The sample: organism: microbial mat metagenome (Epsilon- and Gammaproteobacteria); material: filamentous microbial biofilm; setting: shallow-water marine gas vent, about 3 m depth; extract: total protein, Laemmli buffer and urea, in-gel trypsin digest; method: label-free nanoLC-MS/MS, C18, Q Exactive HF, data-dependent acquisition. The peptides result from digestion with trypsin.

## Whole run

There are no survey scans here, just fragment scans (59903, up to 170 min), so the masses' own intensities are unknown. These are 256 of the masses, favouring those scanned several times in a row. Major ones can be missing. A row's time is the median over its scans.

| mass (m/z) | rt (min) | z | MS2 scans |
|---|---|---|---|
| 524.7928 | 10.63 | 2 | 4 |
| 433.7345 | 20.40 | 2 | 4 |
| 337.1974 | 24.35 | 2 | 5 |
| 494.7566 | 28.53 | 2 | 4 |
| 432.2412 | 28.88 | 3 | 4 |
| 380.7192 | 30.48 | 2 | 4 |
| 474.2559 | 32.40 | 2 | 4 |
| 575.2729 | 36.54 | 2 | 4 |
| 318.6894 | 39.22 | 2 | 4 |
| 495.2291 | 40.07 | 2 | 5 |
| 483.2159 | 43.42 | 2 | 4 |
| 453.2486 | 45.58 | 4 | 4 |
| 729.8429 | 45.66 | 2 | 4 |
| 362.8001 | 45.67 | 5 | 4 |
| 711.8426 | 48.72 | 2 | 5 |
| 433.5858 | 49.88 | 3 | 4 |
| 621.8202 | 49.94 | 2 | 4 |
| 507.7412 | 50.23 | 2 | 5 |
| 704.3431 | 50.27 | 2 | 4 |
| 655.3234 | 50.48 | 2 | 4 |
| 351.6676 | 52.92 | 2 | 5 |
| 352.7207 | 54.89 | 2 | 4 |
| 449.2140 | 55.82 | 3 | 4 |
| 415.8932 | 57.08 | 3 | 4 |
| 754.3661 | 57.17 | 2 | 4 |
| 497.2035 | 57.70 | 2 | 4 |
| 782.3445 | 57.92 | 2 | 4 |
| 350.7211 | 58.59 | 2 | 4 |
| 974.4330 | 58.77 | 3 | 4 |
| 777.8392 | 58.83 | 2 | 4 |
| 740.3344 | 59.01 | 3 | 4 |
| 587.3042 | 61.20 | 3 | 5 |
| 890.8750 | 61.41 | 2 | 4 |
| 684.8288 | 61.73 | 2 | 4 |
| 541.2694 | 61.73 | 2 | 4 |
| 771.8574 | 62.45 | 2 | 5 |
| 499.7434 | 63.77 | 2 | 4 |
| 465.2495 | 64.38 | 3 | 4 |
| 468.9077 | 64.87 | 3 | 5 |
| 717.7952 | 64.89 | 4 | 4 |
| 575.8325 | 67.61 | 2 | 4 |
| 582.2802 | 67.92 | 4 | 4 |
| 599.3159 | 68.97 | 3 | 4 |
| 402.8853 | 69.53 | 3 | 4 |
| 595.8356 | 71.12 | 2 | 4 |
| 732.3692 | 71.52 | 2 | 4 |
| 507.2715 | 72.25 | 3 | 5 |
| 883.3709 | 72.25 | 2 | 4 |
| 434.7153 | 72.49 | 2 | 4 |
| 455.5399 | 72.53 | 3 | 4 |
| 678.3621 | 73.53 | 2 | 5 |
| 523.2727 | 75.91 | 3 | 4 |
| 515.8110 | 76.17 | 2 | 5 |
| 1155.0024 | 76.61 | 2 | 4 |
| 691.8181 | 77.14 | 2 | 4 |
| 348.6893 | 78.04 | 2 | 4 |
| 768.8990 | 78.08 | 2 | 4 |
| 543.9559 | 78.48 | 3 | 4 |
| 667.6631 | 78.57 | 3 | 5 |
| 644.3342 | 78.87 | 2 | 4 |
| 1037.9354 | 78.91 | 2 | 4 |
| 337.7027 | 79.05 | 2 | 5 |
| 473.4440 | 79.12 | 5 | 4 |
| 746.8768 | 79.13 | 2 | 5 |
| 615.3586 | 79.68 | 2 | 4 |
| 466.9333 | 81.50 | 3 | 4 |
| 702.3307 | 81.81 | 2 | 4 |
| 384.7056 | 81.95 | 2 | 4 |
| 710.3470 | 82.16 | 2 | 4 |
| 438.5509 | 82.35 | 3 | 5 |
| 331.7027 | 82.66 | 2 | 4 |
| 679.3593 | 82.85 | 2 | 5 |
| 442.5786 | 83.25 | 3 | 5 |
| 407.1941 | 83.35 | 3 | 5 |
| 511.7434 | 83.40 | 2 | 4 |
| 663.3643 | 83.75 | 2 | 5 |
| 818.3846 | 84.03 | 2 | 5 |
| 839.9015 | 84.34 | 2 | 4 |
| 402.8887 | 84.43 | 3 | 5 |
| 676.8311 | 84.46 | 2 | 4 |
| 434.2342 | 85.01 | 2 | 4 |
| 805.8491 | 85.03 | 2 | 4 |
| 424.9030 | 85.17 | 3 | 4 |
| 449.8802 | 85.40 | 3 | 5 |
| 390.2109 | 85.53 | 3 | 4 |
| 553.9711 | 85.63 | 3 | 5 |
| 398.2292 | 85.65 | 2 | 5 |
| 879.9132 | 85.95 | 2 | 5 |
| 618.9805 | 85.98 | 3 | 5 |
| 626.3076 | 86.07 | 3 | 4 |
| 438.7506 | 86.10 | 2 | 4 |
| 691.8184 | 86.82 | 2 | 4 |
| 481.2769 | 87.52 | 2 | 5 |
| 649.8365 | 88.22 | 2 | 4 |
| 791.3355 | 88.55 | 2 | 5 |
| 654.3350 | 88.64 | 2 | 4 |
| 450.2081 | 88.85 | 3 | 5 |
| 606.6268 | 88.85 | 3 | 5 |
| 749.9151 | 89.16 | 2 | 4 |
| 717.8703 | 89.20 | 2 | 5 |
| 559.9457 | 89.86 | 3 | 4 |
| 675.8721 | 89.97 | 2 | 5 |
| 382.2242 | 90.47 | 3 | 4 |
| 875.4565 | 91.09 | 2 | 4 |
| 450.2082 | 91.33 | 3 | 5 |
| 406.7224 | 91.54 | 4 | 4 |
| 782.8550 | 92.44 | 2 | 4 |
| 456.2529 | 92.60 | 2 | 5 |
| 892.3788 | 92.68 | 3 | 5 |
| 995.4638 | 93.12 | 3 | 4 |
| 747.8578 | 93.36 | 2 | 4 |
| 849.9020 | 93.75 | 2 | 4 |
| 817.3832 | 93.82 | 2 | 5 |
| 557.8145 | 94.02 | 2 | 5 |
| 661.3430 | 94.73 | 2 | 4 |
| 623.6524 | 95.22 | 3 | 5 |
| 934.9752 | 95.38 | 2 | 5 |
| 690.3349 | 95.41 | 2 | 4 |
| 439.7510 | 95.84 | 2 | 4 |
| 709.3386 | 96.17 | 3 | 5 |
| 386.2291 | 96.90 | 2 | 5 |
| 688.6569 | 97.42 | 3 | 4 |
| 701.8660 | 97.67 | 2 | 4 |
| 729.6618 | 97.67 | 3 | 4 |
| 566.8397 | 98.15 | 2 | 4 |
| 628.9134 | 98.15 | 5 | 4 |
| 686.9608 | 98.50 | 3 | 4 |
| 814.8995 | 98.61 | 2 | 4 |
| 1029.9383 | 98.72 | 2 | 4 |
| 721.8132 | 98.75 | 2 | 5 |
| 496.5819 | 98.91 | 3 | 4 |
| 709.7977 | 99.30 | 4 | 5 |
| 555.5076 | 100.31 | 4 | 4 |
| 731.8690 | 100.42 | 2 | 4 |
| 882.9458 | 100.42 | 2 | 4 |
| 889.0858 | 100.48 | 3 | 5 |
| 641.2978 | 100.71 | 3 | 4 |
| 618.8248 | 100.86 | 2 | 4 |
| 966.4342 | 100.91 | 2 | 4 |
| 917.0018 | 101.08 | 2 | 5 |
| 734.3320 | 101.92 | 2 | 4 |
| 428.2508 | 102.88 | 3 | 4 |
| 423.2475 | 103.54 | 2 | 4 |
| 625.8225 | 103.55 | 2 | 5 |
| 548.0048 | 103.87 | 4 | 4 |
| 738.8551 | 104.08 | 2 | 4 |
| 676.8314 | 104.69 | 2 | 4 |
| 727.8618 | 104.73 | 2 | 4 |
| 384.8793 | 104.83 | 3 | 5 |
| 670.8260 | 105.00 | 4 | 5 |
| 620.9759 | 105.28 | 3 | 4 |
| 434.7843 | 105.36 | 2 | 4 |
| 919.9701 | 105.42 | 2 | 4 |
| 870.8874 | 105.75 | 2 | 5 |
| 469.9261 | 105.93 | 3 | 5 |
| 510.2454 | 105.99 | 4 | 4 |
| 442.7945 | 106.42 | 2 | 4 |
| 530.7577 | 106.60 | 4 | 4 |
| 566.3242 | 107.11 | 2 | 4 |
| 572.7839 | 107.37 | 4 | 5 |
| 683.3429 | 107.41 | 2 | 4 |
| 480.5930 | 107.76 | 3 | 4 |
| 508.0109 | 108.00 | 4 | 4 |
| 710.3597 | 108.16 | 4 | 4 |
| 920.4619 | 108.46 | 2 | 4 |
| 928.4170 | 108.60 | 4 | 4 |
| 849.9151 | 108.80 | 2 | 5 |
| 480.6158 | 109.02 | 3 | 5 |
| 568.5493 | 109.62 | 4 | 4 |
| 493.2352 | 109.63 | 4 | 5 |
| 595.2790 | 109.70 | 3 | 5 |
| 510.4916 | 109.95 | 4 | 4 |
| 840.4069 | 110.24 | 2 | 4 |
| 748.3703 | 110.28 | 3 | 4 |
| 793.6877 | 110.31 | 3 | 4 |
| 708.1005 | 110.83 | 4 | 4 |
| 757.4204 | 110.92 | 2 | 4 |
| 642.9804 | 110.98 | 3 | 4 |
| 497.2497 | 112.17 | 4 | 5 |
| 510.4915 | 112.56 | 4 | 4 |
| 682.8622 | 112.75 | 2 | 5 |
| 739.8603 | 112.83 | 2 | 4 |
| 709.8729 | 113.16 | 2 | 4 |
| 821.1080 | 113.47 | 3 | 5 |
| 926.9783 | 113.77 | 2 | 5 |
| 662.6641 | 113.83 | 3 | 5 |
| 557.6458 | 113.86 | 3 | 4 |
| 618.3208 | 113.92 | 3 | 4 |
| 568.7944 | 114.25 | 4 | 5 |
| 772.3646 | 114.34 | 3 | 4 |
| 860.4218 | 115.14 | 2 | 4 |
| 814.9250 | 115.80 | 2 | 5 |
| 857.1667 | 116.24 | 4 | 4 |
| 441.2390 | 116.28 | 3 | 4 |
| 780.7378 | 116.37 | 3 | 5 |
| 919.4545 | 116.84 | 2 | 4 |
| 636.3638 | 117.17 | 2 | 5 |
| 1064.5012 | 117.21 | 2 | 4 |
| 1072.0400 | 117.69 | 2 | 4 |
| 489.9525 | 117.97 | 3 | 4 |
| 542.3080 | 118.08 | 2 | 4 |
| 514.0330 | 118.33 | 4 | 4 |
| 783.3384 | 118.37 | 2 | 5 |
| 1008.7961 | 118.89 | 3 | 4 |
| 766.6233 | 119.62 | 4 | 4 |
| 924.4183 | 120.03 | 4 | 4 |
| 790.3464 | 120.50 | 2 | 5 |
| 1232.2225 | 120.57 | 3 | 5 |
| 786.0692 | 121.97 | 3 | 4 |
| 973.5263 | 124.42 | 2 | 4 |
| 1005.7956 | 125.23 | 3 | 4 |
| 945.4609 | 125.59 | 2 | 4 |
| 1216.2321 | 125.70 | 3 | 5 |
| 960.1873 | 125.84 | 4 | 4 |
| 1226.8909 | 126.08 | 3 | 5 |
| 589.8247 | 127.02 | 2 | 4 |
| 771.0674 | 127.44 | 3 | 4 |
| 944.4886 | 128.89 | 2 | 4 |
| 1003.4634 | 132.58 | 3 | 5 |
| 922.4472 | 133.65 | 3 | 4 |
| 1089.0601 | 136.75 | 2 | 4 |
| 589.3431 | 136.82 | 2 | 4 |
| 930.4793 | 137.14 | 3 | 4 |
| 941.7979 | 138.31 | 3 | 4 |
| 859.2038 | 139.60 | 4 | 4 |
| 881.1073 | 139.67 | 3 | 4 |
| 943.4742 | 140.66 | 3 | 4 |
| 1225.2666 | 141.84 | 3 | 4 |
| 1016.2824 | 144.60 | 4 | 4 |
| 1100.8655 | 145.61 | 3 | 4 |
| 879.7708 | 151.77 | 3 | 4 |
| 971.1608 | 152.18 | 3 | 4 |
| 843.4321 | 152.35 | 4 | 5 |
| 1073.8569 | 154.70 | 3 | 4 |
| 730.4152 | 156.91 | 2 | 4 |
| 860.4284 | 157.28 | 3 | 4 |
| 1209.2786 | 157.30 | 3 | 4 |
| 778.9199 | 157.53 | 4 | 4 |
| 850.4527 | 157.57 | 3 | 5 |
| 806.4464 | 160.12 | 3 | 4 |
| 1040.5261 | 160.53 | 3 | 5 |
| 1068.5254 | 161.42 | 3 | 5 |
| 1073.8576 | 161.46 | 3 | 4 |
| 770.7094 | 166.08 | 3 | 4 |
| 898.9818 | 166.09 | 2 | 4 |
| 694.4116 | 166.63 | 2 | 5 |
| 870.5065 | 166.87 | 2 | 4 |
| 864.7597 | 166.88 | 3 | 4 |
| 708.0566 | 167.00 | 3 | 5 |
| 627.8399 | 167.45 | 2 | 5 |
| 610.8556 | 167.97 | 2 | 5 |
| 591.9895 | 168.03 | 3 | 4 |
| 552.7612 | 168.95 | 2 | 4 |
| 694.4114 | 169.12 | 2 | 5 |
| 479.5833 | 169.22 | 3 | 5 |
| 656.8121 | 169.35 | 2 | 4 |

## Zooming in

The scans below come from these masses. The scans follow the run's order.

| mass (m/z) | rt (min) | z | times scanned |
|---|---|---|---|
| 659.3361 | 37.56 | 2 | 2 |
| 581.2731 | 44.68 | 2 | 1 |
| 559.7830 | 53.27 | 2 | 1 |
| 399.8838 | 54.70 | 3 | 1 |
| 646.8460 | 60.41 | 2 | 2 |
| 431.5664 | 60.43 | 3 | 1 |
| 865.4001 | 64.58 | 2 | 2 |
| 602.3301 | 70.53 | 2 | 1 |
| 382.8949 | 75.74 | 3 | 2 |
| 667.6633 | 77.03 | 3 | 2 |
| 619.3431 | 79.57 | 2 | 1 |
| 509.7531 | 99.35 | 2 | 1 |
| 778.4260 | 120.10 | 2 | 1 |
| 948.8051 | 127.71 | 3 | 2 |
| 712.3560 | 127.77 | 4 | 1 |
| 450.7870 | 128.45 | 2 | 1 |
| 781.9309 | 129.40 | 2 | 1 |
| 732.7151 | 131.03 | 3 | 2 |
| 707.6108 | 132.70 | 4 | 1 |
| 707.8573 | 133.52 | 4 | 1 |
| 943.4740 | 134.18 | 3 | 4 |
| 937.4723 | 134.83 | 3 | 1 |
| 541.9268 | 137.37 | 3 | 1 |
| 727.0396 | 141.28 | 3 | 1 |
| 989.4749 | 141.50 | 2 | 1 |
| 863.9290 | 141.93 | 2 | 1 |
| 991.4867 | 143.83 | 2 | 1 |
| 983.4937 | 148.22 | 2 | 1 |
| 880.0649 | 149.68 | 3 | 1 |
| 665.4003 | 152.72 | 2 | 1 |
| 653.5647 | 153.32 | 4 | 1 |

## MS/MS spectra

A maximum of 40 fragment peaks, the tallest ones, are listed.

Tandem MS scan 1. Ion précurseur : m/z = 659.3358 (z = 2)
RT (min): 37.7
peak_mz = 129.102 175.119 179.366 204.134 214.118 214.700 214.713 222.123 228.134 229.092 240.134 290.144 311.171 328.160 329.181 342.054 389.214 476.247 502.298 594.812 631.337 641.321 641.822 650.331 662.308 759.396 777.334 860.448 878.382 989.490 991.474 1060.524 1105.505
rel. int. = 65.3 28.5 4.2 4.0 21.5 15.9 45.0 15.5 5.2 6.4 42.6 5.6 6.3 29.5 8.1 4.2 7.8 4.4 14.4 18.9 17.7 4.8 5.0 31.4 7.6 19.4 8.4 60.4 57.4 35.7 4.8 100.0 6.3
Interpreted peaks:
y1: 175.119
b2-H2O: 240.134
y2: 290.144
b3-H2O: 311.171
b3: 329.181
y3: 389.214
y4: 502.298
y10(2+): 594.812
y5: 631.337
p-H2O(2+): 650.331
y6: 759.396
y7: 860.448
y8: 989.490
y9: 1060.524
Peptide matches:
#1 EKAETQEIVDR, very strong, 99%

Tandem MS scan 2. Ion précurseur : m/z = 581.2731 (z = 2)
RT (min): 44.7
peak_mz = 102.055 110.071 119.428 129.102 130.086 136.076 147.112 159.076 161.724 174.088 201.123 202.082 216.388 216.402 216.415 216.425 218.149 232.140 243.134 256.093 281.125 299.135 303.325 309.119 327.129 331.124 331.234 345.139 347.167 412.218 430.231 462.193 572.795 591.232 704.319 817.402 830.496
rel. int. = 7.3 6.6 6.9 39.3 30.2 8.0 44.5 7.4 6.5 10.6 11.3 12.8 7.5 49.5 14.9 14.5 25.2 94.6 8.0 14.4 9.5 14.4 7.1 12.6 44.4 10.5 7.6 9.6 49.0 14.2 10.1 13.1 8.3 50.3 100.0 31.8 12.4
Interpreted peaks:
a1: 102.055
a2: 159.076
y2: 232.140
IE internal: 243.134
b3-H2O: 256.093
b4-H2O: 327.129
b4: 345.139
y3: 347.167
y4: 462.193
y5: 591.232
y6: 704.319
y7: 817.402
Peptide matches:
#1 EGSAIIEDN[Deamidated]GR, very strong, 99%

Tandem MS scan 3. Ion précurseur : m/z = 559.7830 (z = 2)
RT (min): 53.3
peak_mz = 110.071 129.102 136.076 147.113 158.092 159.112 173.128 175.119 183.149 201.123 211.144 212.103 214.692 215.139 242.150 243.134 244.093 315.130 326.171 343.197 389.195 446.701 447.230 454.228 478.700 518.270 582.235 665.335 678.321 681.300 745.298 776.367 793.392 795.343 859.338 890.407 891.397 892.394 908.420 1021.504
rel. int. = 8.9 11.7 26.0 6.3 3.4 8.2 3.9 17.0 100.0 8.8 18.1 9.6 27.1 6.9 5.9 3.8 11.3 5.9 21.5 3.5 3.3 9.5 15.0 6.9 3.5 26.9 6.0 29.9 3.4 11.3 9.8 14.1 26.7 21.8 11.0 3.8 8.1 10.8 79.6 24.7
Interpreted peaks:
y1-NH3: 158.092
y1: 175.119
a2: 183.149
b2: 211.144
DQ internal: 244.093
b3: 326.171
y4: 447.230
b4: 454.228
y5: 518.270
y6: 665.335
y7-NH3: 776.367
y7: 793.392
y8-H2O: 890.407
y8-NH3: 891.397
y8: 908.420
y9: 1021.504
Peptide matches:
#1 PIDQFASANR, very strong, 99%

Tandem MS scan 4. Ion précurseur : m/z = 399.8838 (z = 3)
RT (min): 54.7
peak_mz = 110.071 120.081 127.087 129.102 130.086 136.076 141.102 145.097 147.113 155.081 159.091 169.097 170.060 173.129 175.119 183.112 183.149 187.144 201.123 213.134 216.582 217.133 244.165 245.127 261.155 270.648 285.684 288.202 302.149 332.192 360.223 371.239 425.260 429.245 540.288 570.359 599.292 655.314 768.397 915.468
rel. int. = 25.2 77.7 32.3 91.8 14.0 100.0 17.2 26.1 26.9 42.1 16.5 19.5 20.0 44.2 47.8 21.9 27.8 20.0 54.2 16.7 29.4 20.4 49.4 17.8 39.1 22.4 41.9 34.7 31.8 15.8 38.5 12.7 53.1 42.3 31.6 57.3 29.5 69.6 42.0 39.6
Interpreted peaks:
imm H: 110.071
imm F: 120.081
b2-NH3: 169.097
y1: 175.119
y3(2+): 213.134
y4(2+): 270.648
y2: 288.202
GPF internal: 302.149
y3: 425.260
y4: 540.288
y5: 655.314
y6: 768.397
y7: 915.468
Peptide matches:
#1 KGPFIDDHLR, very strong, 99%

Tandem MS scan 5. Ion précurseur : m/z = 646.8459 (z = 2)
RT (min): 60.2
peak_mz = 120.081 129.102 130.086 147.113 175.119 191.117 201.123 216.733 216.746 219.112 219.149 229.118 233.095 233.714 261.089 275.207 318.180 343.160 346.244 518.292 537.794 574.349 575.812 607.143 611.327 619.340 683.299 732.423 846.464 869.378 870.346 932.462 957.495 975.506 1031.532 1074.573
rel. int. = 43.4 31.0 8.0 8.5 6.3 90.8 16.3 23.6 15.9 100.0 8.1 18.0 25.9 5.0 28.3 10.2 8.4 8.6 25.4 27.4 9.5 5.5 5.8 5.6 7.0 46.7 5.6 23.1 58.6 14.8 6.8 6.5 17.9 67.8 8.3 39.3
Interpreted peaks:
imm F: 120.081
y1-H2O: 129.102
y1-NH3: 130.086
y1: 147.113
a2: 191.117
VE-CO internal: 201.123
b2: 219.112
VE internal: 229.118
y2: 275.207
b3: 318.180
VEN internal: 343.160
y3: 346.244
y5: 518.292
y10(2+): 537.794
y11(2+): 611.327
y6: 619.340
y7: 732.423
y8: 846.464
y9-H2O: 957.495
y9: 975.506
y10: 1074.573
Peptide matches:
#1 AFVENLTGDAKK, very strong, 99%

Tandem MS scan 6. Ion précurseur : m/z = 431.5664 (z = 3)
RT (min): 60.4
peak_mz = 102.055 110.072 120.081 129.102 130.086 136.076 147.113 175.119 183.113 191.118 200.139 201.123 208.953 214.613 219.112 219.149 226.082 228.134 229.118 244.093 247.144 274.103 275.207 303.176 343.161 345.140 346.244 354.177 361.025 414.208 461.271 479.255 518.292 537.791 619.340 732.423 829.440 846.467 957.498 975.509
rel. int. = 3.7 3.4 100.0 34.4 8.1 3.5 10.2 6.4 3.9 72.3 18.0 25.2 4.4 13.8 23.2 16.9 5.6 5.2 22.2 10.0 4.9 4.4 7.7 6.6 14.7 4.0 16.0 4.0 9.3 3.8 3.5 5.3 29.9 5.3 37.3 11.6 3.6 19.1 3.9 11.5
The same neutral mass as scan 5, in a different charge state and at about the same time. Recurring here: that scan's y2, y3, y5, y6, y7, y8, y9 and y10(2+).
Interpreted peaks:
imm E: 102.055
imm F: 120.081
y1-H2O: 129.102
y1-NH3: 130.086
y1: 147.113
a2: 191.118
AK internal: 200.139
VE-CO internal: 201.123
b2: 219.112
FV-CO internal: 219.149
EN-H2O internal: 226.082
NL internal: 228.134
VE internal: 229.118
EN internal: 244.093
FV internal: 247.144
TGD internal: 274.103
y2: 275.207
VEN internal: 343.161
TGDA internal: 345.140
y3: 346.244
y4: 461.271
y9-H2O(2+): 479.255
y5: 518.292
y10(2+): 537.791
y6: 619.340
y7: 732.423
y8-NH3: 829.440
y8: 846.467
y9-H2O: 957.498
y9: 975.509
Peptide matches:
#1 AFVENLTGDAKK, very strong, 99%

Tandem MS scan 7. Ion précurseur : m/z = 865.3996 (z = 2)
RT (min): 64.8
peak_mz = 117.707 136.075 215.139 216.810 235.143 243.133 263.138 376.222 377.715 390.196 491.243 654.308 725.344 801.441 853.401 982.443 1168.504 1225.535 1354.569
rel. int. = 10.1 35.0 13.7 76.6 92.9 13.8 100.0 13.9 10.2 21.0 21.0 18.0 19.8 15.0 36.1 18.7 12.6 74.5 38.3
Interpreted peaks:
imm Y: 136.075
IE-CO internal: 215.139
a2: 235.143
IE internal: 243.133
b2: 263.138
b3: 376.222
y4: 390.196
y5: 491.243
y6: 654.308
y7: 725.344
y9: 853.401
y10: 982.443
y12: 1168.504
y13: 1225.535
y14: 1354.569
Peptide matches:
#1 YVIEGGEEGAAYTGEGK, very strong, 99%

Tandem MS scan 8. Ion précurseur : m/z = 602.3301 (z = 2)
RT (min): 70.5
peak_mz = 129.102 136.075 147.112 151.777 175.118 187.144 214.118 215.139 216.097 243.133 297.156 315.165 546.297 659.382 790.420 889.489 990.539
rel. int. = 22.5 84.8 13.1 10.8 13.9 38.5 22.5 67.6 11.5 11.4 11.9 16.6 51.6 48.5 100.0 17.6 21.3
Interpreted peaks:
y1: 175.118
b2: 214.118
NT internal: 216.097
b3-H2O: 297.156
b3: 315.165
y5: 546.297
y6: 659.382
y7: 790.420
y8: 889.489
y9: 990.539
Peptide matches:
#1 VNTVMIGTVNR, very strong, 99%

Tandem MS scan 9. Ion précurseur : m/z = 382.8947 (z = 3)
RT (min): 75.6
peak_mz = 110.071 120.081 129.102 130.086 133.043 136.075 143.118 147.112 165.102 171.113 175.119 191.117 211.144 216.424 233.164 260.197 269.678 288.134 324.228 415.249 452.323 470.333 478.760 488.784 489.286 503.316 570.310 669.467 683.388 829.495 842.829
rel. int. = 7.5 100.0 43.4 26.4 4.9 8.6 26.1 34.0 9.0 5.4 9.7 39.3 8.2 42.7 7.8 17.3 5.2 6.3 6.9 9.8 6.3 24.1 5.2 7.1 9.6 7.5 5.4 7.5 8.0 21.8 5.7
Interpreted peaks:
imm F: 120.081
y1-H2O: 129.102
y1-NH3: 130.086
imm C(cam): 133.043
a2: 143.118
y1: 147.112
b2: 171.113
PI internal: 211.144
y2: 260.197
PIL internal: 324.228
y7(2+): 415.249
y4-H2O: 452.323
y4: 470.333
y8(2+): 488.784
y6: 669.467
y7: 829.495
Peptide matches:
#1 VAFC[Carbamidomethyl]AKPILK, very strong, 99%

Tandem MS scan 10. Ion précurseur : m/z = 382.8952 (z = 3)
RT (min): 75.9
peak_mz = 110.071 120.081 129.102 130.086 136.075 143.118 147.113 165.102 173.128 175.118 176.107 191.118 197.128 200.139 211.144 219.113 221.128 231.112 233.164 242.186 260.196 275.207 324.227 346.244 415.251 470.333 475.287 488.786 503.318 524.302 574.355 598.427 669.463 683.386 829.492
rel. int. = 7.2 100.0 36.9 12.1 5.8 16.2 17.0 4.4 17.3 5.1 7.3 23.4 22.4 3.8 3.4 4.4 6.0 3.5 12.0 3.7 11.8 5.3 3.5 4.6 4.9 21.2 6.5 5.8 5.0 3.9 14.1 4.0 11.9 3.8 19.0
Same precursor as scan 9 and at about the same time. The peaks in common include that scan's y1, y2, y4, y6, y7, y7(2+) and y8(2+).
Interpreted peaks:
imm F: 120.081
y1-H2O: 129.102
y1-NH3: 130.086
a2: 143.118
y1: 147.113
AF-CO internal: 191.118
AK internal: 200.139
PI internal: 211.144
AF internal: 219.113
y2-H2O: 242.186
y2: 260.196
PIL internal: 324.227
y7(2+): 415.251
y4: 470.333
y8(2+): 488.786
y9(2+): 524.302
y5: 598.427
y6: 669.463
y7: 829.492
Peptide matches:
#1 VAFC[Carbamidomethyl]AKPILK, very strong, 99%

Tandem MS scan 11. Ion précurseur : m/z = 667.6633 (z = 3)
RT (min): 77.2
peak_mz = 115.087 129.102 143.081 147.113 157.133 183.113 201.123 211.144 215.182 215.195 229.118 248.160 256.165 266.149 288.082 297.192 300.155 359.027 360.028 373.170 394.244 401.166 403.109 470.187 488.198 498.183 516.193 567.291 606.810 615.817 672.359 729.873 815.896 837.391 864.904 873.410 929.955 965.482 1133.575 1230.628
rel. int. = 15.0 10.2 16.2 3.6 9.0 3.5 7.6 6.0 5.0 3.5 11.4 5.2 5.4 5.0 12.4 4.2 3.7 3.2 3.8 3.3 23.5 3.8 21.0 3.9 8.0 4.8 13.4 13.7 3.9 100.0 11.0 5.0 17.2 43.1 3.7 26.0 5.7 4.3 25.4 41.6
Interpreted peaks:
a2: 115.087
y1-H2O: 129.102
b2: 143.081
y1: 147.113
ID-CO internal: 201.123
LP internal: 211.144
ID internal: 229.118
y2: 248.160
b3: 256.165
PPA internal: 266.149
DGD internal: 288.082
PAK internal: 297.192
AID internal: 300.155
PPAK internal: 394.244
IDGD internal: 401.166
DGDD internal: 403.109
y10(2+): 567.291
y11-H2O(2+): 606.810
y11(2+): 615.817
y12(2+): 672.359
y13(2+): 729.873
y15(2+): 815.896
y7: 837.391
y16-NH3(2+): 864.904
y16(2+): 873.410
y17(2+): 929.955
y8: 965.482
y10: 1133.575
y11: 1230.628
Peptide matches:
#1 AAIDGDDLPPAKPGQC[Carbamidomethyl]FTK, very strong, 99%

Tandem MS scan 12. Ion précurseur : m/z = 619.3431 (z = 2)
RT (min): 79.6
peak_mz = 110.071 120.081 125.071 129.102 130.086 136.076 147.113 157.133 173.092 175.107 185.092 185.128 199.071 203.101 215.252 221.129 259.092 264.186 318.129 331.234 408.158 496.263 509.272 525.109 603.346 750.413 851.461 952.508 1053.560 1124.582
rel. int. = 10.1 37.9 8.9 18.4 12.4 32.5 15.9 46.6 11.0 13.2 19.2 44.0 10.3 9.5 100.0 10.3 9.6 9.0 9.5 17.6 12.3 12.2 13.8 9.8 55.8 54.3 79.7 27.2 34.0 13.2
Interpreted peaks:
imm F: 120.081
y1-H2O: 129.102
y1-NH3: 130.086
y1: 147.113
a2: 157.133
AT internal: 173.092
TT-CO internal: 175.107
TT-H2O internal: 185.092
b2: 185.128
TT internal: 203.101
y3: 331.234
y6: 603.346
y7: 750.413
y8: 851.461
y9: 952.508
y10: 1053.560
Peptide matches:
#1 LATTTFSNAALK, very strong, 99%

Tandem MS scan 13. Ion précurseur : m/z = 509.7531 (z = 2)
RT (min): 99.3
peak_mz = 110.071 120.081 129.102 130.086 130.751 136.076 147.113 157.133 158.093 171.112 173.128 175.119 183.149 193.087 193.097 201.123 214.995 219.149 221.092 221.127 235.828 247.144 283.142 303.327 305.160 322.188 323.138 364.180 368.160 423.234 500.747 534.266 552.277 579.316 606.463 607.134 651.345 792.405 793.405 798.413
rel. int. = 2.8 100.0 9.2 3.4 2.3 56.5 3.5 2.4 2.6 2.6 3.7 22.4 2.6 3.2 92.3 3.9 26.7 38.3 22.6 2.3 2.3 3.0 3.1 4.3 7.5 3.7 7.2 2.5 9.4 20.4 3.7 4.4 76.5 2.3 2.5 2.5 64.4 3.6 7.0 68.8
Interpreted peaks:
imm F: 120.081
imm Y: 136.076
y1-NH3: 158.093
y1: 175.119
a2: 193.097
FV-CO internal: 219.149
b2: 221.092
FV internal: 247.144
y2-NH3: 305.160
y2: 322.188
b3: 368.160
y3: 423.234
p-H2O(2+): 500.747
y4-H2O: 534.266
y4: 552.277
y5: 651.345
y6: 798.413
Peptide matches:
#1 GYFVETFR, very strong, 99%

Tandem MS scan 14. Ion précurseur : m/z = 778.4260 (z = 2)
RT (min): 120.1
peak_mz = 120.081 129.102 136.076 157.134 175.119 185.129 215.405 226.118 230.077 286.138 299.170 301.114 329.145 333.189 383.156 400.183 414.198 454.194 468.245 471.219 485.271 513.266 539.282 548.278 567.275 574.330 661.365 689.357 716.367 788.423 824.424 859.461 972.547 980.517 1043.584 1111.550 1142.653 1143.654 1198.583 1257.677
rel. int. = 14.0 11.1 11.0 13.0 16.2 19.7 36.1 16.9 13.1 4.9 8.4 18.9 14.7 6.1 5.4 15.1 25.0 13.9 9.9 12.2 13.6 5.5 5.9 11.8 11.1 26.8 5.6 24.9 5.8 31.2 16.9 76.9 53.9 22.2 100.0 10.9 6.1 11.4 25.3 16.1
Interpreted peaks:
a2: 157.134
y1: 175.119
b2: 185.129
ND internal: 230.077
DVA internal: 286.138
b3: 299.170
AND internal: 301.114
NDV internal: 329.145
y3: 333.189
ANDV internal: 400.183
b4: 414.198
a5: 485.271
b5: 513.266
b6-NH3: 567.275
y5: 574.330
y6: 689.357
y7: 788.423
y8: 859.461
y9: 972.547
y10: 1043.584
y11: 1142.653
y12: 1257.677
Peptide matches:
#1 IANDVAIAVDQLGTR, very strong, 99%

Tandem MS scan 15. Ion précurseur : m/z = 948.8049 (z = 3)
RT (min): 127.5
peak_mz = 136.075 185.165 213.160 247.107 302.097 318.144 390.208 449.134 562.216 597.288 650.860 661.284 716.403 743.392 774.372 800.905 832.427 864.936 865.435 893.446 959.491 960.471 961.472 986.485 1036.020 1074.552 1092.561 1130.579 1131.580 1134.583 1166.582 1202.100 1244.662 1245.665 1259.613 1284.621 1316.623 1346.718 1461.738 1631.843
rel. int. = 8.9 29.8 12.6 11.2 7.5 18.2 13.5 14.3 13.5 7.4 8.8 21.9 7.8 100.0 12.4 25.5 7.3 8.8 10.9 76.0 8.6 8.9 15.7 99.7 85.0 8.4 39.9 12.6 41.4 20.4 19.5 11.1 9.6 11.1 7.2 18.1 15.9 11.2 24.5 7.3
Interpreted peaks:
imm Y: 136.075
a2: 185.165
b2: 213.160
DDA internal: 302.097
GYP internal: 318.144
DDAM[Oxidation] internal: 449.134
b6-CH4SO: 597.288
b6: 661.284
y13(2+): 743.392
b7: 774.372
y14(2+): 800.905
y15(2+): 864.936
y15(2+)+i: 865.435
y16(2+): 893.446
y8: 959.491
y17(2+): 986.485
y18(2+): 1036.020
y19(2+): 1092.561
y23-CH4SO(2+): 1284.621
y23(2+): 1316.623
Peptide matches:
#1 VLDDAM[Oxidation]IVWGQN[Deamidated]GEALRPEQGYPIR, strong, 90%

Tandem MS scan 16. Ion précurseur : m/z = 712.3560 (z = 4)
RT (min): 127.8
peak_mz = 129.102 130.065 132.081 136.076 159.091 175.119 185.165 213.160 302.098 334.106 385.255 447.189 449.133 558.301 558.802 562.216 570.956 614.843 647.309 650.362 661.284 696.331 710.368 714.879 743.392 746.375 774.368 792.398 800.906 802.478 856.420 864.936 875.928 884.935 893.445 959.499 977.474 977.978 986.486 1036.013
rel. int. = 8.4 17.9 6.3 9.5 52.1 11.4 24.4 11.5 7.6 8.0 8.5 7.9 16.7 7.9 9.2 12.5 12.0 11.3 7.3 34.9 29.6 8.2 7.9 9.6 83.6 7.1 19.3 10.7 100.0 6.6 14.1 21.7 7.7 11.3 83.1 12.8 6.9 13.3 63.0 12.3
Interpreted peaks:
imm Y: 136.076
imm W: 159.091
y1: 175.119
a2: 185.165
b2: 213.160
DDA internal: 302.098
DAM[Oxidation] internal: 334.106
y3: 385.255
DAM[Oxidation]I internal: 447.189
DDAM[Oxidation] internal: 449.133
y9(2+): 558.301
y9(2+)+i: 558.802
y10(2+): 614.843
y11(2+): 650.362
b6: 661.284
b7-CH4SO: 710.368
y12(2+): 714.879
y13(2+): 743.392
a7: 746.375
b7: 774.368
y14-NH3(2+): 792.398
y14(2+): 800.906
y15-NH3(2+): 856.420
y15(2+): 864.936
y16-NH3(2+): 884.935
y16(2+): 893.445
y8: 959.499
y17-H2O(2+): 977.474
y17-NH3(2+): 977.978
y17(2+): 986.486
y18(2+): 1036.013
Peptide matches:
#1 VLDDAM[Oxidation]IVWGQN[Deamidated]GEALRPEQGYPIR selected as M+2, strong, 90%

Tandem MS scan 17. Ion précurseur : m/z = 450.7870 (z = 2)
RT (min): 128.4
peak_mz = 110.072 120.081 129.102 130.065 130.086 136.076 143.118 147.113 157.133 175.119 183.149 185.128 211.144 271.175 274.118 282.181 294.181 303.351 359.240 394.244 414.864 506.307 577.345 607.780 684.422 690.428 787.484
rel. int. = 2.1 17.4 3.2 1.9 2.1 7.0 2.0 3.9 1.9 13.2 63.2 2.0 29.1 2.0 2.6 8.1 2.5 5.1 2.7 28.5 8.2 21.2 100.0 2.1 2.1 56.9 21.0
Interpreted peaks:
imm F: 120.081
IA-CO internal: 157.133
y1: 175.119
a2: 183.149
IA internal: 185.128
b2: 211.144
y2-NH3: 271.175
PIA internal: 282.181
y3: 359.240
y7(2+): 394.244
y4: 506.307
y5: 577.345
y6: 690.428
y7: 787.484
Peptide matches:
#1 LPIAFALR, very strong, 99%

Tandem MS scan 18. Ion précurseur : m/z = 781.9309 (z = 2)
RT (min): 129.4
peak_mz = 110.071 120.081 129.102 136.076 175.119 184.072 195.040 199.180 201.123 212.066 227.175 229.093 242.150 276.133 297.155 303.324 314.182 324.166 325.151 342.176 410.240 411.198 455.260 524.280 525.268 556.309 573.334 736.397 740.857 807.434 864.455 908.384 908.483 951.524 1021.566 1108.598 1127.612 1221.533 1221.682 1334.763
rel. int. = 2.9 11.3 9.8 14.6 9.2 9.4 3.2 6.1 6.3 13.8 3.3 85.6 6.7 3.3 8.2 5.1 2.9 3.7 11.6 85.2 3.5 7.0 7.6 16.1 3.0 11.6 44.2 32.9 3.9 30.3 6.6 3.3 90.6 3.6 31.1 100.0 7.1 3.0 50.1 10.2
Interpreted peaks:
imm Y: 136.076
y1: 175.119
LL-CO internal: 199.180
LS internal: 201.123
b2-NH3: 212.066
LL internal: 227.175
b2: 229.093
a3: 314.182
b3-H2O: 324.166
b3-NH3: 325.151
b3: 342.176
b4: 455.260
b5-H2O: 524.280
b5-NH3: 525.268
y5-NH3: 556.309
y5: 573.334
y6: 736.397
y7: 807.434
y8: 908.483
y9: 1021.566
y10: 1108.598
y11: 1221.682
y12: 1334.763
Peptide matches:
#1 NNLLSITAYPSTLR, very strong, 99%

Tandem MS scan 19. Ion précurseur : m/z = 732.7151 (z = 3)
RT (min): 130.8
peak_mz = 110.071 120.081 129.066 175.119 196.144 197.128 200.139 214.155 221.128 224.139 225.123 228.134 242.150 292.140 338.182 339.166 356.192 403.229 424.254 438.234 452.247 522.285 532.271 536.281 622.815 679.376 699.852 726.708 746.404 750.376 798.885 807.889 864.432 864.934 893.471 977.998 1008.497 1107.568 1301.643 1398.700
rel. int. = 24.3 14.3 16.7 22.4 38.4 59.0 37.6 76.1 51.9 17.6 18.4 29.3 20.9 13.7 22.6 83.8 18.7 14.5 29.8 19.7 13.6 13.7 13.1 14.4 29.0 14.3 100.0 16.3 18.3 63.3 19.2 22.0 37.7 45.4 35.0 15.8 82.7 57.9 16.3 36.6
Interpreted peaks:
imm H: 110.071
imm F: 120.081
y1: 175.119
IN-CO internal: 200.139
a2: 214.155
b2-H2O: 224.139
b2-NH3: 225.123
IN internal: 228.134
b2: 242.150
PGH internal: 292.140
b3-H2O: 338.182
b3-NH3: 339.166
b3: 356.192
y3: 403.229
y7-H2O(2+): 438.234
b4-NH3: 452.247
y4: 532.271
b10-H2O(2+): 536.281
y10(2+): 622.815
b6-H2O: 679.376
y12(2+): 699.852
p-H2O(3+): 726.708
y6: 746.404
y13(2+): 750.376
y14-H2O(2+): 798.885
y14(2+): 807.889
y15(2+): 864.432
y15(2+)+i: 864.934
y7: 893.471
y17(2+): 977.998
y8: 1008.497
y9: 1107.568
y11: 1301.643
y12: 1398.700
Peptide matches:
#1 QINIIDTPGHVDFTIEVER, moderate, 80%
#2 QINLIDTPGHVDFTIEVER, very weak, 20%
I/L variants: identical fragment masses.

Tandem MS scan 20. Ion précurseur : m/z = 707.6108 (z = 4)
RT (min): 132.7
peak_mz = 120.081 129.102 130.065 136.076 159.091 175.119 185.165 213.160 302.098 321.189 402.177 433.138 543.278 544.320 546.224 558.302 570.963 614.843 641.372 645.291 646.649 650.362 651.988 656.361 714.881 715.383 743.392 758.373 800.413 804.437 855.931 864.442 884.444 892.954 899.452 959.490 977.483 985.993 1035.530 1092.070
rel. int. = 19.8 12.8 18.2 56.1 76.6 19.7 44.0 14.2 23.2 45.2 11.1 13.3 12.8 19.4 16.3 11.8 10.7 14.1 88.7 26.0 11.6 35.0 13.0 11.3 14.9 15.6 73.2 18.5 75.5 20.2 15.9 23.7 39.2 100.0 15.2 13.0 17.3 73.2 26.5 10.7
Compared with scan 15, the neutral mass is about 16.98 Da lighter. Recurring here: scan 15's b2, y8 and y13(2+).
Interpreted peaks:
imm Y: 136.076
imm W: 159.091
y1: 175.119
a2: 185.165
b2: 213.160
DDA internal: 302.098
DDAM internal: 433.138
y9(2+): 558.302
y10(2+): 614.843
b6: 645.291
y11(2+): 650.362
y12(2+): 714.881
y12(2+)+i: 715.383
y13(2+): 743.392
b7: 758.373
y14(2+): 800.413
y15-NH3(2+): 855.931
y15(2+): 864.442
y16-NH3(2+): 884.444
y16(2+): 892.954
y8: 959.490
y17-NH3(2+): 977.483
y17(2+): 985.993
y18(2+): 1035.530
y19(2+): 1092.070
Peptide matches:
#1 VLDDAMIVWGQNGEALRPEQGYPIR, very strong, 99%

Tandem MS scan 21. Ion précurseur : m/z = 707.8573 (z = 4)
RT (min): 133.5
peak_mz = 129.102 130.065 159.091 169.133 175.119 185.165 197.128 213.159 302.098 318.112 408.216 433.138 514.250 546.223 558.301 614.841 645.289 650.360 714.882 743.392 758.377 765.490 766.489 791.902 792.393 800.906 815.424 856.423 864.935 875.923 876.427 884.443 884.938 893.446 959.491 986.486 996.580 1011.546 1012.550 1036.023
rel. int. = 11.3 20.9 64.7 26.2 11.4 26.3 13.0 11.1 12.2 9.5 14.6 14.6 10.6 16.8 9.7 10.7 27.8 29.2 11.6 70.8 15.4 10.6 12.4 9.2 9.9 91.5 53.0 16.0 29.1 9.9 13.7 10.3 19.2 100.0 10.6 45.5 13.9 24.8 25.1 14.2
Against scan 20, this peptide measures about 0.99 Da heavier. Shared peaks include scan 20's b7, y1, y8, y9(2+), y10(2+), y11(2+), y12(2+) and y13(2+). Moved by the same mass, divided by the ion's charge: that scan's y14(2+) to 800.906, y15(2+) to 864.935, y16(2+) to 893.446, y17(2+) to 986.486, y18(2+) to 1036.023.
Interpreted peaks:
imm W: 159.091
y1: 175.119
a2: 185.165
b2: 213.159
DDA internal: 302.098
DAM internal: 318.112
DDAM internal: 433.138
b5: 514.250
y9(2+): 558.301
y10(2+): 614.841
b6: 645.289
y11(2+): 650.360
y12(2+): 714.882
y13(2+): 743.392
b7: 758.377
y14-H2O(2+): 791.902
y14-NH3(2+): 792.393
y14(2+): 800.906
y15-NH3(2+): 856.423
y15(2+): 864.935
y16-H2O(2+): 884.443
y16-NH3(2+): 884.938
y16(2+): 893.446
y8: 959.491
y17(2+): 986.486
y18(2+): 1036.023
Peptide matches:
#1 VLDDAMIVWGQN[Deamidated]GEALRPEQGYPIR, very strong, 99%

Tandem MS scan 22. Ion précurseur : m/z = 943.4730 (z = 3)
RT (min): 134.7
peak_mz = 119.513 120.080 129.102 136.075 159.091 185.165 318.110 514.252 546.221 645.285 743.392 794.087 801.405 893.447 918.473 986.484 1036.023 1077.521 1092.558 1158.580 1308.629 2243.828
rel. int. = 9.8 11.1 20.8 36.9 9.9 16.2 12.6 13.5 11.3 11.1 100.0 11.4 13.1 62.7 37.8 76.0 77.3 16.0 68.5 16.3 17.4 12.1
Same neutral mass as scan 21, at another charge. Shared peaks include that scan's b5, b6, y13(2+), y16(2+), y17(2+) and y18(2+).
Interpreted peaks:
imm Y: 136.075
imm W: 159.091
a2: 185.165
DAM internal: 318.110
b5: 514.252
b6: 645.285
y13(2+): 743.392
y16(2+): 893.447
y17(2+): 986.484
y18(2+): 1036.023
y19(2+): 1092.558
y23(2+): 1308.629
Peptide matches:
#1 VLDDAMIVWGQN[Deamidated]GEALRPEQGYPIR, strong, 90%

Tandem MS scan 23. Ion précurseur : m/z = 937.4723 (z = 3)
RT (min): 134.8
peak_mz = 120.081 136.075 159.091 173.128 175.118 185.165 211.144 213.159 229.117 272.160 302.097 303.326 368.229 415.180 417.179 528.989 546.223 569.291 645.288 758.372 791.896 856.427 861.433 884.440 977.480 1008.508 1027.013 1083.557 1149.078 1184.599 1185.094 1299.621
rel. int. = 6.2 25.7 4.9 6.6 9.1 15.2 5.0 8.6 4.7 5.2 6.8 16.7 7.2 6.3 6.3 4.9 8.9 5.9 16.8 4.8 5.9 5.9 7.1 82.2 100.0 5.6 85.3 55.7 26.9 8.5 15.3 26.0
Interpreted peaks:
imm Y: 136.075
imm W: 159.091
y1: 175.118
a2: 185.165
PI internal: 211.144
b2: 213.159
LD internal: 229.117
DDA internal: 302.097
y3-NH3: 368.229
LDDA internal: 415.180
b6: 645.288
b7: 758.372
y14(2+): 791.896
y16(2+): 884.440
y17(2+): 977.480
y18(2+): 1027.013
y19(2+): 1083.557
y20(2+): 1149.078
y21(2+): 1184.599
y21(2+)+i: 1185.094
y23(2+): 1299.621
Peptide matches:
#1 VLDDAMIVWGQN[Ammonia-loss]GEALRPEQGYPIR, very weak, 20%
#2 VLDDAMIVWGQNGEALRPEQ[Ammonia-loss]GYPIR, very weak, 10%
Too few site-determining ions to place the modification firmly.

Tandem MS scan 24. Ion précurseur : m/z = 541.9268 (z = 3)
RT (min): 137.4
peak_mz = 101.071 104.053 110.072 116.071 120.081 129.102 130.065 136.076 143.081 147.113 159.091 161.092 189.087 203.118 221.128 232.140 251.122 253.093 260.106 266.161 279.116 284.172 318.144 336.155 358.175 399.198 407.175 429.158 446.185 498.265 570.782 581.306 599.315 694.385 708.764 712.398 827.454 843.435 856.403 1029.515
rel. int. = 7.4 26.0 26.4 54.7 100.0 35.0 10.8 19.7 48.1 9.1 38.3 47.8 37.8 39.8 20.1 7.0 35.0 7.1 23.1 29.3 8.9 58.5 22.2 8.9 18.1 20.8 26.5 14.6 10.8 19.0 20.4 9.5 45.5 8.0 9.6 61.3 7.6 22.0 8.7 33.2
Interpreted peaks:
imm Q: 101.071
imm M: 104.053
imm H: 110.072
imm F: 120.081
y1-H2O: 129.102
y1: 147.113
imm W: 159.091
a2: 161.092
b2: 189.087
FM-CO internal: 251.122
DH internal: 253.093
MQ internal: 260.106
y2-H2O: 266.161
FM internal: 279.116
y2: 284.172
b3-H2O: 318.144
b3: 336.155
y3: 399.198
FMQ internal: 407.175
MQW internal: 446.185
y4: 498.265
y9-NH3(2+): 570.782
y5-H2O: 581.306
y5: 599.315
y6-H2O: 694.385
y6: 712.398
y7: 843.435
y8: 1029.515
Peptide matches:
#1 STFMQWMLTVDHK, very strong, 99%

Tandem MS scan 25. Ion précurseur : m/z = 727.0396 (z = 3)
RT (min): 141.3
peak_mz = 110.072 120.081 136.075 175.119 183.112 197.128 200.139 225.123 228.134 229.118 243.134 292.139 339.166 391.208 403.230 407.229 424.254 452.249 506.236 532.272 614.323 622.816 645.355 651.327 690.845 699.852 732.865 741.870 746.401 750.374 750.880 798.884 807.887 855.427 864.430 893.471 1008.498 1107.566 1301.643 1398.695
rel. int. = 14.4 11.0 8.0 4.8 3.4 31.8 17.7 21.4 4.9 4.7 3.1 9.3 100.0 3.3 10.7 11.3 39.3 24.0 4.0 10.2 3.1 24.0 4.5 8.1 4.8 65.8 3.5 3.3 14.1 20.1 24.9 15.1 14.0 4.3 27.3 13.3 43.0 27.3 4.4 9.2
Interpreted peaks:
imm H: 110.072
imm F: 120.081
y1: 175.119
a2: 197.128
IN-CO internal: 200.139
b2: 225.123
IN internal: 228.134
ID internal: 229.118
IE internal: 243.134
PGH internal: 292.139
b3: 339.166
PGHV internal: 391.208
y3: 403.230
a4: 424.254
b4: 452.249
PGHVD internal: 506.236
y4: 532.272
y10(2+): 622.816
y5: 645.355
y11(2+): 651.327
y12-H2O(2+): 690.845
y12(2+): 699.852
y13-NH3(2+): 741.870
y6: 746.401
y13(2+): 750.374
y13(2+)+i: 750.880
y14-H2O(2+): 798.884
y14(2+): 807.887
y15-H2O(2+): 855.427
y15(2+): 864.430
y7: 893.471
y8: 1008.498
y9: 1107.566
y11: 1301.643
y12: 1398.695
Peptide matches:
#1 [Gln->pyro-Glu]-QINIIDTPGHVDFTIEVER, moderate, 80%
#2 [Gln->pyro-Glu]-QINLIDTPGHVDFTIEVER, very weak, 20%
I/L variants: identical fragment masses.

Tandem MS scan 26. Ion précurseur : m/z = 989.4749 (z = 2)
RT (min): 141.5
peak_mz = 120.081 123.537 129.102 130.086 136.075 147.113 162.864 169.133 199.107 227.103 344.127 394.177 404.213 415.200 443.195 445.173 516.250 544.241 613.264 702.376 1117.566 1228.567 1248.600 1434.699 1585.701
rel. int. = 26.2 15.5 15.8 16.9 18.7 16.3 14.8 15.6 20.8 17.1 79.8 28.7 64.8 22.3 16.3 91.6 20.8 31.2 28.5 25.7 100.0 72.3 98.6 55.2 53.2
Interpreted peaks:
y1-H2O: 129.102
y1-NH3: 130.086
y1: 147.113
b2: 199.107
PMD internal: 344.127
y4: 404.213
PMDV internal: 443.195
b4: 445.173
a5: 516.250
b5: 544.241
b6-H2O: 613.264
y7: 702.376
y11: 1117.566
y12: 1248.600
y14: 1434.699
Peptide matches:
#1 TPMDVSVMGC[Carbamidomethyl]VVNAIGEAK, strong, 90%

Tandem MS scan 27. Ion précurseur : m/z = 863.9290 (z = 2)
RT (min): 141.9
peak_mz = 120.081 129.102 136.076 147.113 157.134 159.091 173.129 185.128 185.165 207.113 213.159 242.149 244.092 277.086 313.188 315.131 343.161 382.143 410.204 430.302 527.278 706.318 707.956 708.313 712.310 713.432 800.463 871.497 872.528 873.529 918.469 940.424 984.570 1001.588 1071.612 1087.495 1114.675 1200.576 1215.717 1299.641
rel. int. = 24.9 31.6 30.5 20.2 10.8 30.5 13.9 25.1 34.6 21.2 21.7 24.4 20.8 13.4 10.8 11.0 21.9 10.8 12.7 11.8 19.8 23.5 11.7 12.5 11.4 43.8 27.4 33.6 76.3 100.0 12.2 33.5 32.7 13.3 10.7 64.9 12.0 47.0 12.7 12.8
Interpreted peaks:
imm F: 120.081
y1-H2O: 129.102
imm Y: 136.076
y1: 147.113
a2: 157.134
b2: 185.128
b3: 242.149
GAD internal: 244.092
b4: 313.188
AGAD internal: 315.131
GADV internal: 343.161
b5-H2O: 410.204
b6: 527.278
y6: 712.310
y8: 940.424
y9: 1087.495
y10: 1200.576
y11: 1299.641
Peptide matches:
#1 LAGADVIFDLYDESAK, very strong, 99%
Probable co-eluting peptide: KYPAIIILNDNEMSIASPIGALSR (3+, m/z 862.80): y7 713.432, y8 800.463, y9 871.497, y11 1071.612

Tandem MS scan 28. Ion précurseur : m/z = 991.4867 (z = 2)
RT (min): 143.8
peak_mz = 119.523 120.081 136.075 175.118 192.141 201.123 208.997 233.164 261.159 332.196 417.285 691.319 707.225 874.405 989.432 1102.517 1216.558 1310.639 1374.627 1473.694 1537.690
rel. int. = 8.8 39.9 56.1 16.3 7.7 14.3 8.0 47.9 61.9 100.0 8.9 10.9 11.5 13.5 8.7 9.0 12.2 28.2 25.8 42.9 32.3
Interpreted peaks:
imm F: 120.081
imm Y: 136.075
y1: 175.118
a2: 233.164
b2: 261.159
b3: 332.196
y6: 874.405
y7: 989.432
y8: 1102.517
y9: 1216.558
y11: 1374.627
y12-CH4SO: 1473.694
y12: 1537.690
Peptide matches:
#1 FLAIYGTNLDEFYM[Oxidation]IR, very strong, 99%

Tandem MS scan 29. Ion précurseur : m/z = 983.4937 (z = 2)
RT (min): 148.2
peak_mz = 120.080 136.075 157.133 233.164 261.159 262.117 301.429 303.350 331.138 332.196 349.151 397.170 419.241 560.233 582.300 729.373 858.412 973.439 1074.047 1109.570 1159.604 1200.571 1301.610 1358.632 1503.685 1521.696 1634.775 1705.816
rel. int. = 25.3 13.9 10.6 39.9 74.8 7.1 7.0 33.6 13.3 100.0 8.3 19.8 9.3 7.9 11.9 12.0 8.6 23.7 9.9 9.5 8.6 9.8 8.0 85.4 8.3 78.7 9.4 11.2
Compared with scan 28, this peptide measures about 15.99 Da lighter. Shared peaks include that scan's b2 and b3. Shifted by that mass: that scan's y6 to 858.412, y7 to 973.439, y9 to 1200.571, y11 to 1358.632, y12 to 1521.696.
Interpreted peaks:
imm F: 120.080
imm Y: 136.075
a2: 233.164
b2: 261.159
b3: 332.196
y3: 419.241
y4: 582.300
y5: 729.373
y6: 858.412
y7: 973.439
y9: 1200.571
y10: 1301.610
y11: 1358.632
y12-H2O: 1503.685
y12: 1521.696
y13: 1634.775
y14: 1705.816
Peptide matches:
#1 FLAIYGTNLDEFYMIR, very strong, 99%

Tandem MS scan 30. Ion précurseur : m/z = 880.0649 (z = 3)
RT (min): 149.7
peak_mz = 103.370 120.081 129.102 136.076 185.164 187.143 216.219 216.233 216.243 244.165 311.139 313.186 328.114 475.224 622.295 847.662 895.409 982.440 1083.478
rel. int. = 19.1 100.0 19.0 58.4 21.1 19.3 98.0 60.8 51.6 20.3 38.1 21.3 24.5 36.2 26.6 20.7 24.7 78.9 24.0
Interpreted peaks:
imm F: 120.081
imm Y: 136.076
b2: 311.139
y4: 475.224
y5: 622.295
y7: 895.409
y8: 982.440
Peptide matches:
#1 YFVTPQESGELC[Carbamidomethyl]LMSC[Carbamidomethyl]IFGENR selected as M+1, weak, 50%
#2 YFVTPEESGELC[Carbamidomethyl]LMSC[Carbamidomethyl]IFGENR, very weak, 10%
The evidence is split between these peptides.

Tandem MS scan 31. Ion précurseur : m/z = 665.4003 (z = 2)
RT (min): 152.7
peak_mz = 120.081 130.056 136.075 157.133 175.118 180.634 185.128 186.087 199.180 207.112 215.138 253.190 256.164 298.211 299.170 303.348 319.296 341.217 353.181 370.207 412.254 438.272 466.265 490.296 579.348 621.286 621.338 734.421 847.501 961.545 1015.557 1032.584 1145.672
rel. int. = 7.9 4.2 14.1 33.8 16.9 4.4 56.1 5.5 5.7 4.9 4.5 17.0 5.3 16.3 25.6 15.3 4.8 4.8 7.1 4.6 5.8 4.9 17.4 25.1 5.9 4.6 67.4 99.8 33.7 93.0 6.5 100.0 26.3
Interpreted peaks:
a2: 157.133
y1: 175.118
b2: 185.128
AN internal: 186.087
TL internal: 215.138
AIA internal: 256.164
b3: 298.211
IAN internal: 299.170
NLI internal: 341.217
AIAN internal: 370.207
IANL internal: 412.254
b5-NH3: 466.265
y4: 490.296
b6-NH3: 579.348
y5: 621.338
y6: 734.421
y7: 847.501
y8: 961.545
y9-NH3: 1015.557
y9: 1032.584
y10: 1145.672
Peptide matches:
#1 LAIANLIMTTLR, very strong, 99%

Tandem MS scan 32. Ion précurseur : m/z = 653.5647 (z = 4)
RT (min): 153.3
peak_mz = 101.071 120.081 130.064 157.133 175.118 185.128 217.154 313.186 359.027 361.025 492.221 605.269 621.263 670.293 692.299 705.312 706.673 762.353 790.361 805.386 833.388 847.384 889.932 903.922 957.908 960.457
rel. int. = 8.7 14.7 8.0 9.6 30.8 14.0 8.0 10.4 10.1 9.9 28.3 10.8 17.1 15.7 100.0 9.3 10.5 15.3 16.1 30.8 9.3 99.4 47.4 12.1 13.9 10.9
Interpreted peaks: none made
Peptide matches: not identified

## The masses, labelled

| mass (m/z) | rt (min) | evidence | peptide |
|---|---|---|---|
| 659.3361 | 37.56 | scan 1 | EKAETQEIVDR |
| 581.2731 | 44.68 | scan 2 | EGSAIIEDN[Deamidated]GR |
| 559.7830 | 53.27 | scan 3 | PIDQFASANR |
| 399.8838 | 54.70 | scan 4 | KGPFIDDHLR |
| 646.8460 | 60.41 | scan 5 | AFVENLTGDAKK |
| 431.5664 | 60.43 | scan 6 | AFVENLTGDAKK |
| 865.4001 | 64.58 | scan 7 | YVIEGGEEGAAYTGEGK |
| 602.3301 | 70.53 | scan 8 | VNTVMIGTVNR |
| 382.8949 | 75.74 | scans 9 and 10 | VAFC[Carbamidomethyl]AKPILK |
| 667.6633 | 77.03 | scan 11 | AAIDGDDLPPAKPGQC[Carbamidomethyl]FTK |
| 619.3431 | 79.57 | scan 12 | LATTTFSNAALK |
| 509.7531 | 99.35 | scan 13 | GYFVETFR |
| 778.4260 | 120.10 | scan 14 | IANDVAIAVDQLGTR |
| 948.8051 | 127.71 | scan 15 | VLDDAM[Oxidation]IVWGQN[Deamidated]GEALRPEQGYPIR |
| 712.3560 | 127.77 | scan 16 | VLDDAM[Oxidation]IVWGQN[Deamidated]GEALRPEQGYPIR selected as M+2 |
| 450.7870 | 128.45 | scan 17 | LPIAFALR |
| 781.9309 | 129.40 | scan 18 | NNLLSITAYPSTLR |
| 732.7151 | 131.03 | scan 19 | QINIIDTPGHVDFTIEVER (I or L uncertain) |
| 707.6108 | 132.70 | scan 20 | VLDDAMIVWGQNGEALRPEQGYPIR |
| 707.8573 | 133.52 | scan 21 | VLDDAMIVWGQN[Deamidated]GEALRPEQGYPIR |
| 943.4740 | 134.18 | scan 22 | VLDDAMIVWGQN[Deamidated]GEALRPEQGYPIR |
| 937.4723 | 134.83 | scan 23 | VLDDAMIVWGQN[Ammonia-loss]GEALRPEQGYPIR (only a guess) |
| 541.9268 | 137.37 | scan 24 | STFMQWMLTVDHK |
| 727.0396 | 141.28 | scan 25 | [Gln->pyro-Glu]-QINIIDTPGHVDFTIEVER (I or L uncertain) |
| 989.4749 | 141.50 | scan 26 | TPMDVSVMGC[Carbamidomethyl]VVNAIGEAK |
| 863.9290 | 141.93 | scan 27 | LAGADVIFDLYDESAK |
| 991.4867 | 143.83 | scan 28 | FLAIYGTNLDEFYM[Oxidation]IR |
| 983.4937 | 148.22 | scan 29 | FLAIYGTNLDEFYMIR |
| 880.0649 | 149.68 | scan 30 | YFVTPQESGELC[Carbamidomethyl]LMSC[Carbamidomethyl]IFGENR selected as M+1 (uncertain) |
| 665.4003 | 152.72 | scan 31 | LAIANLIMTTLR |
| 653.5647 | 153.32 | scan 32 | unknown |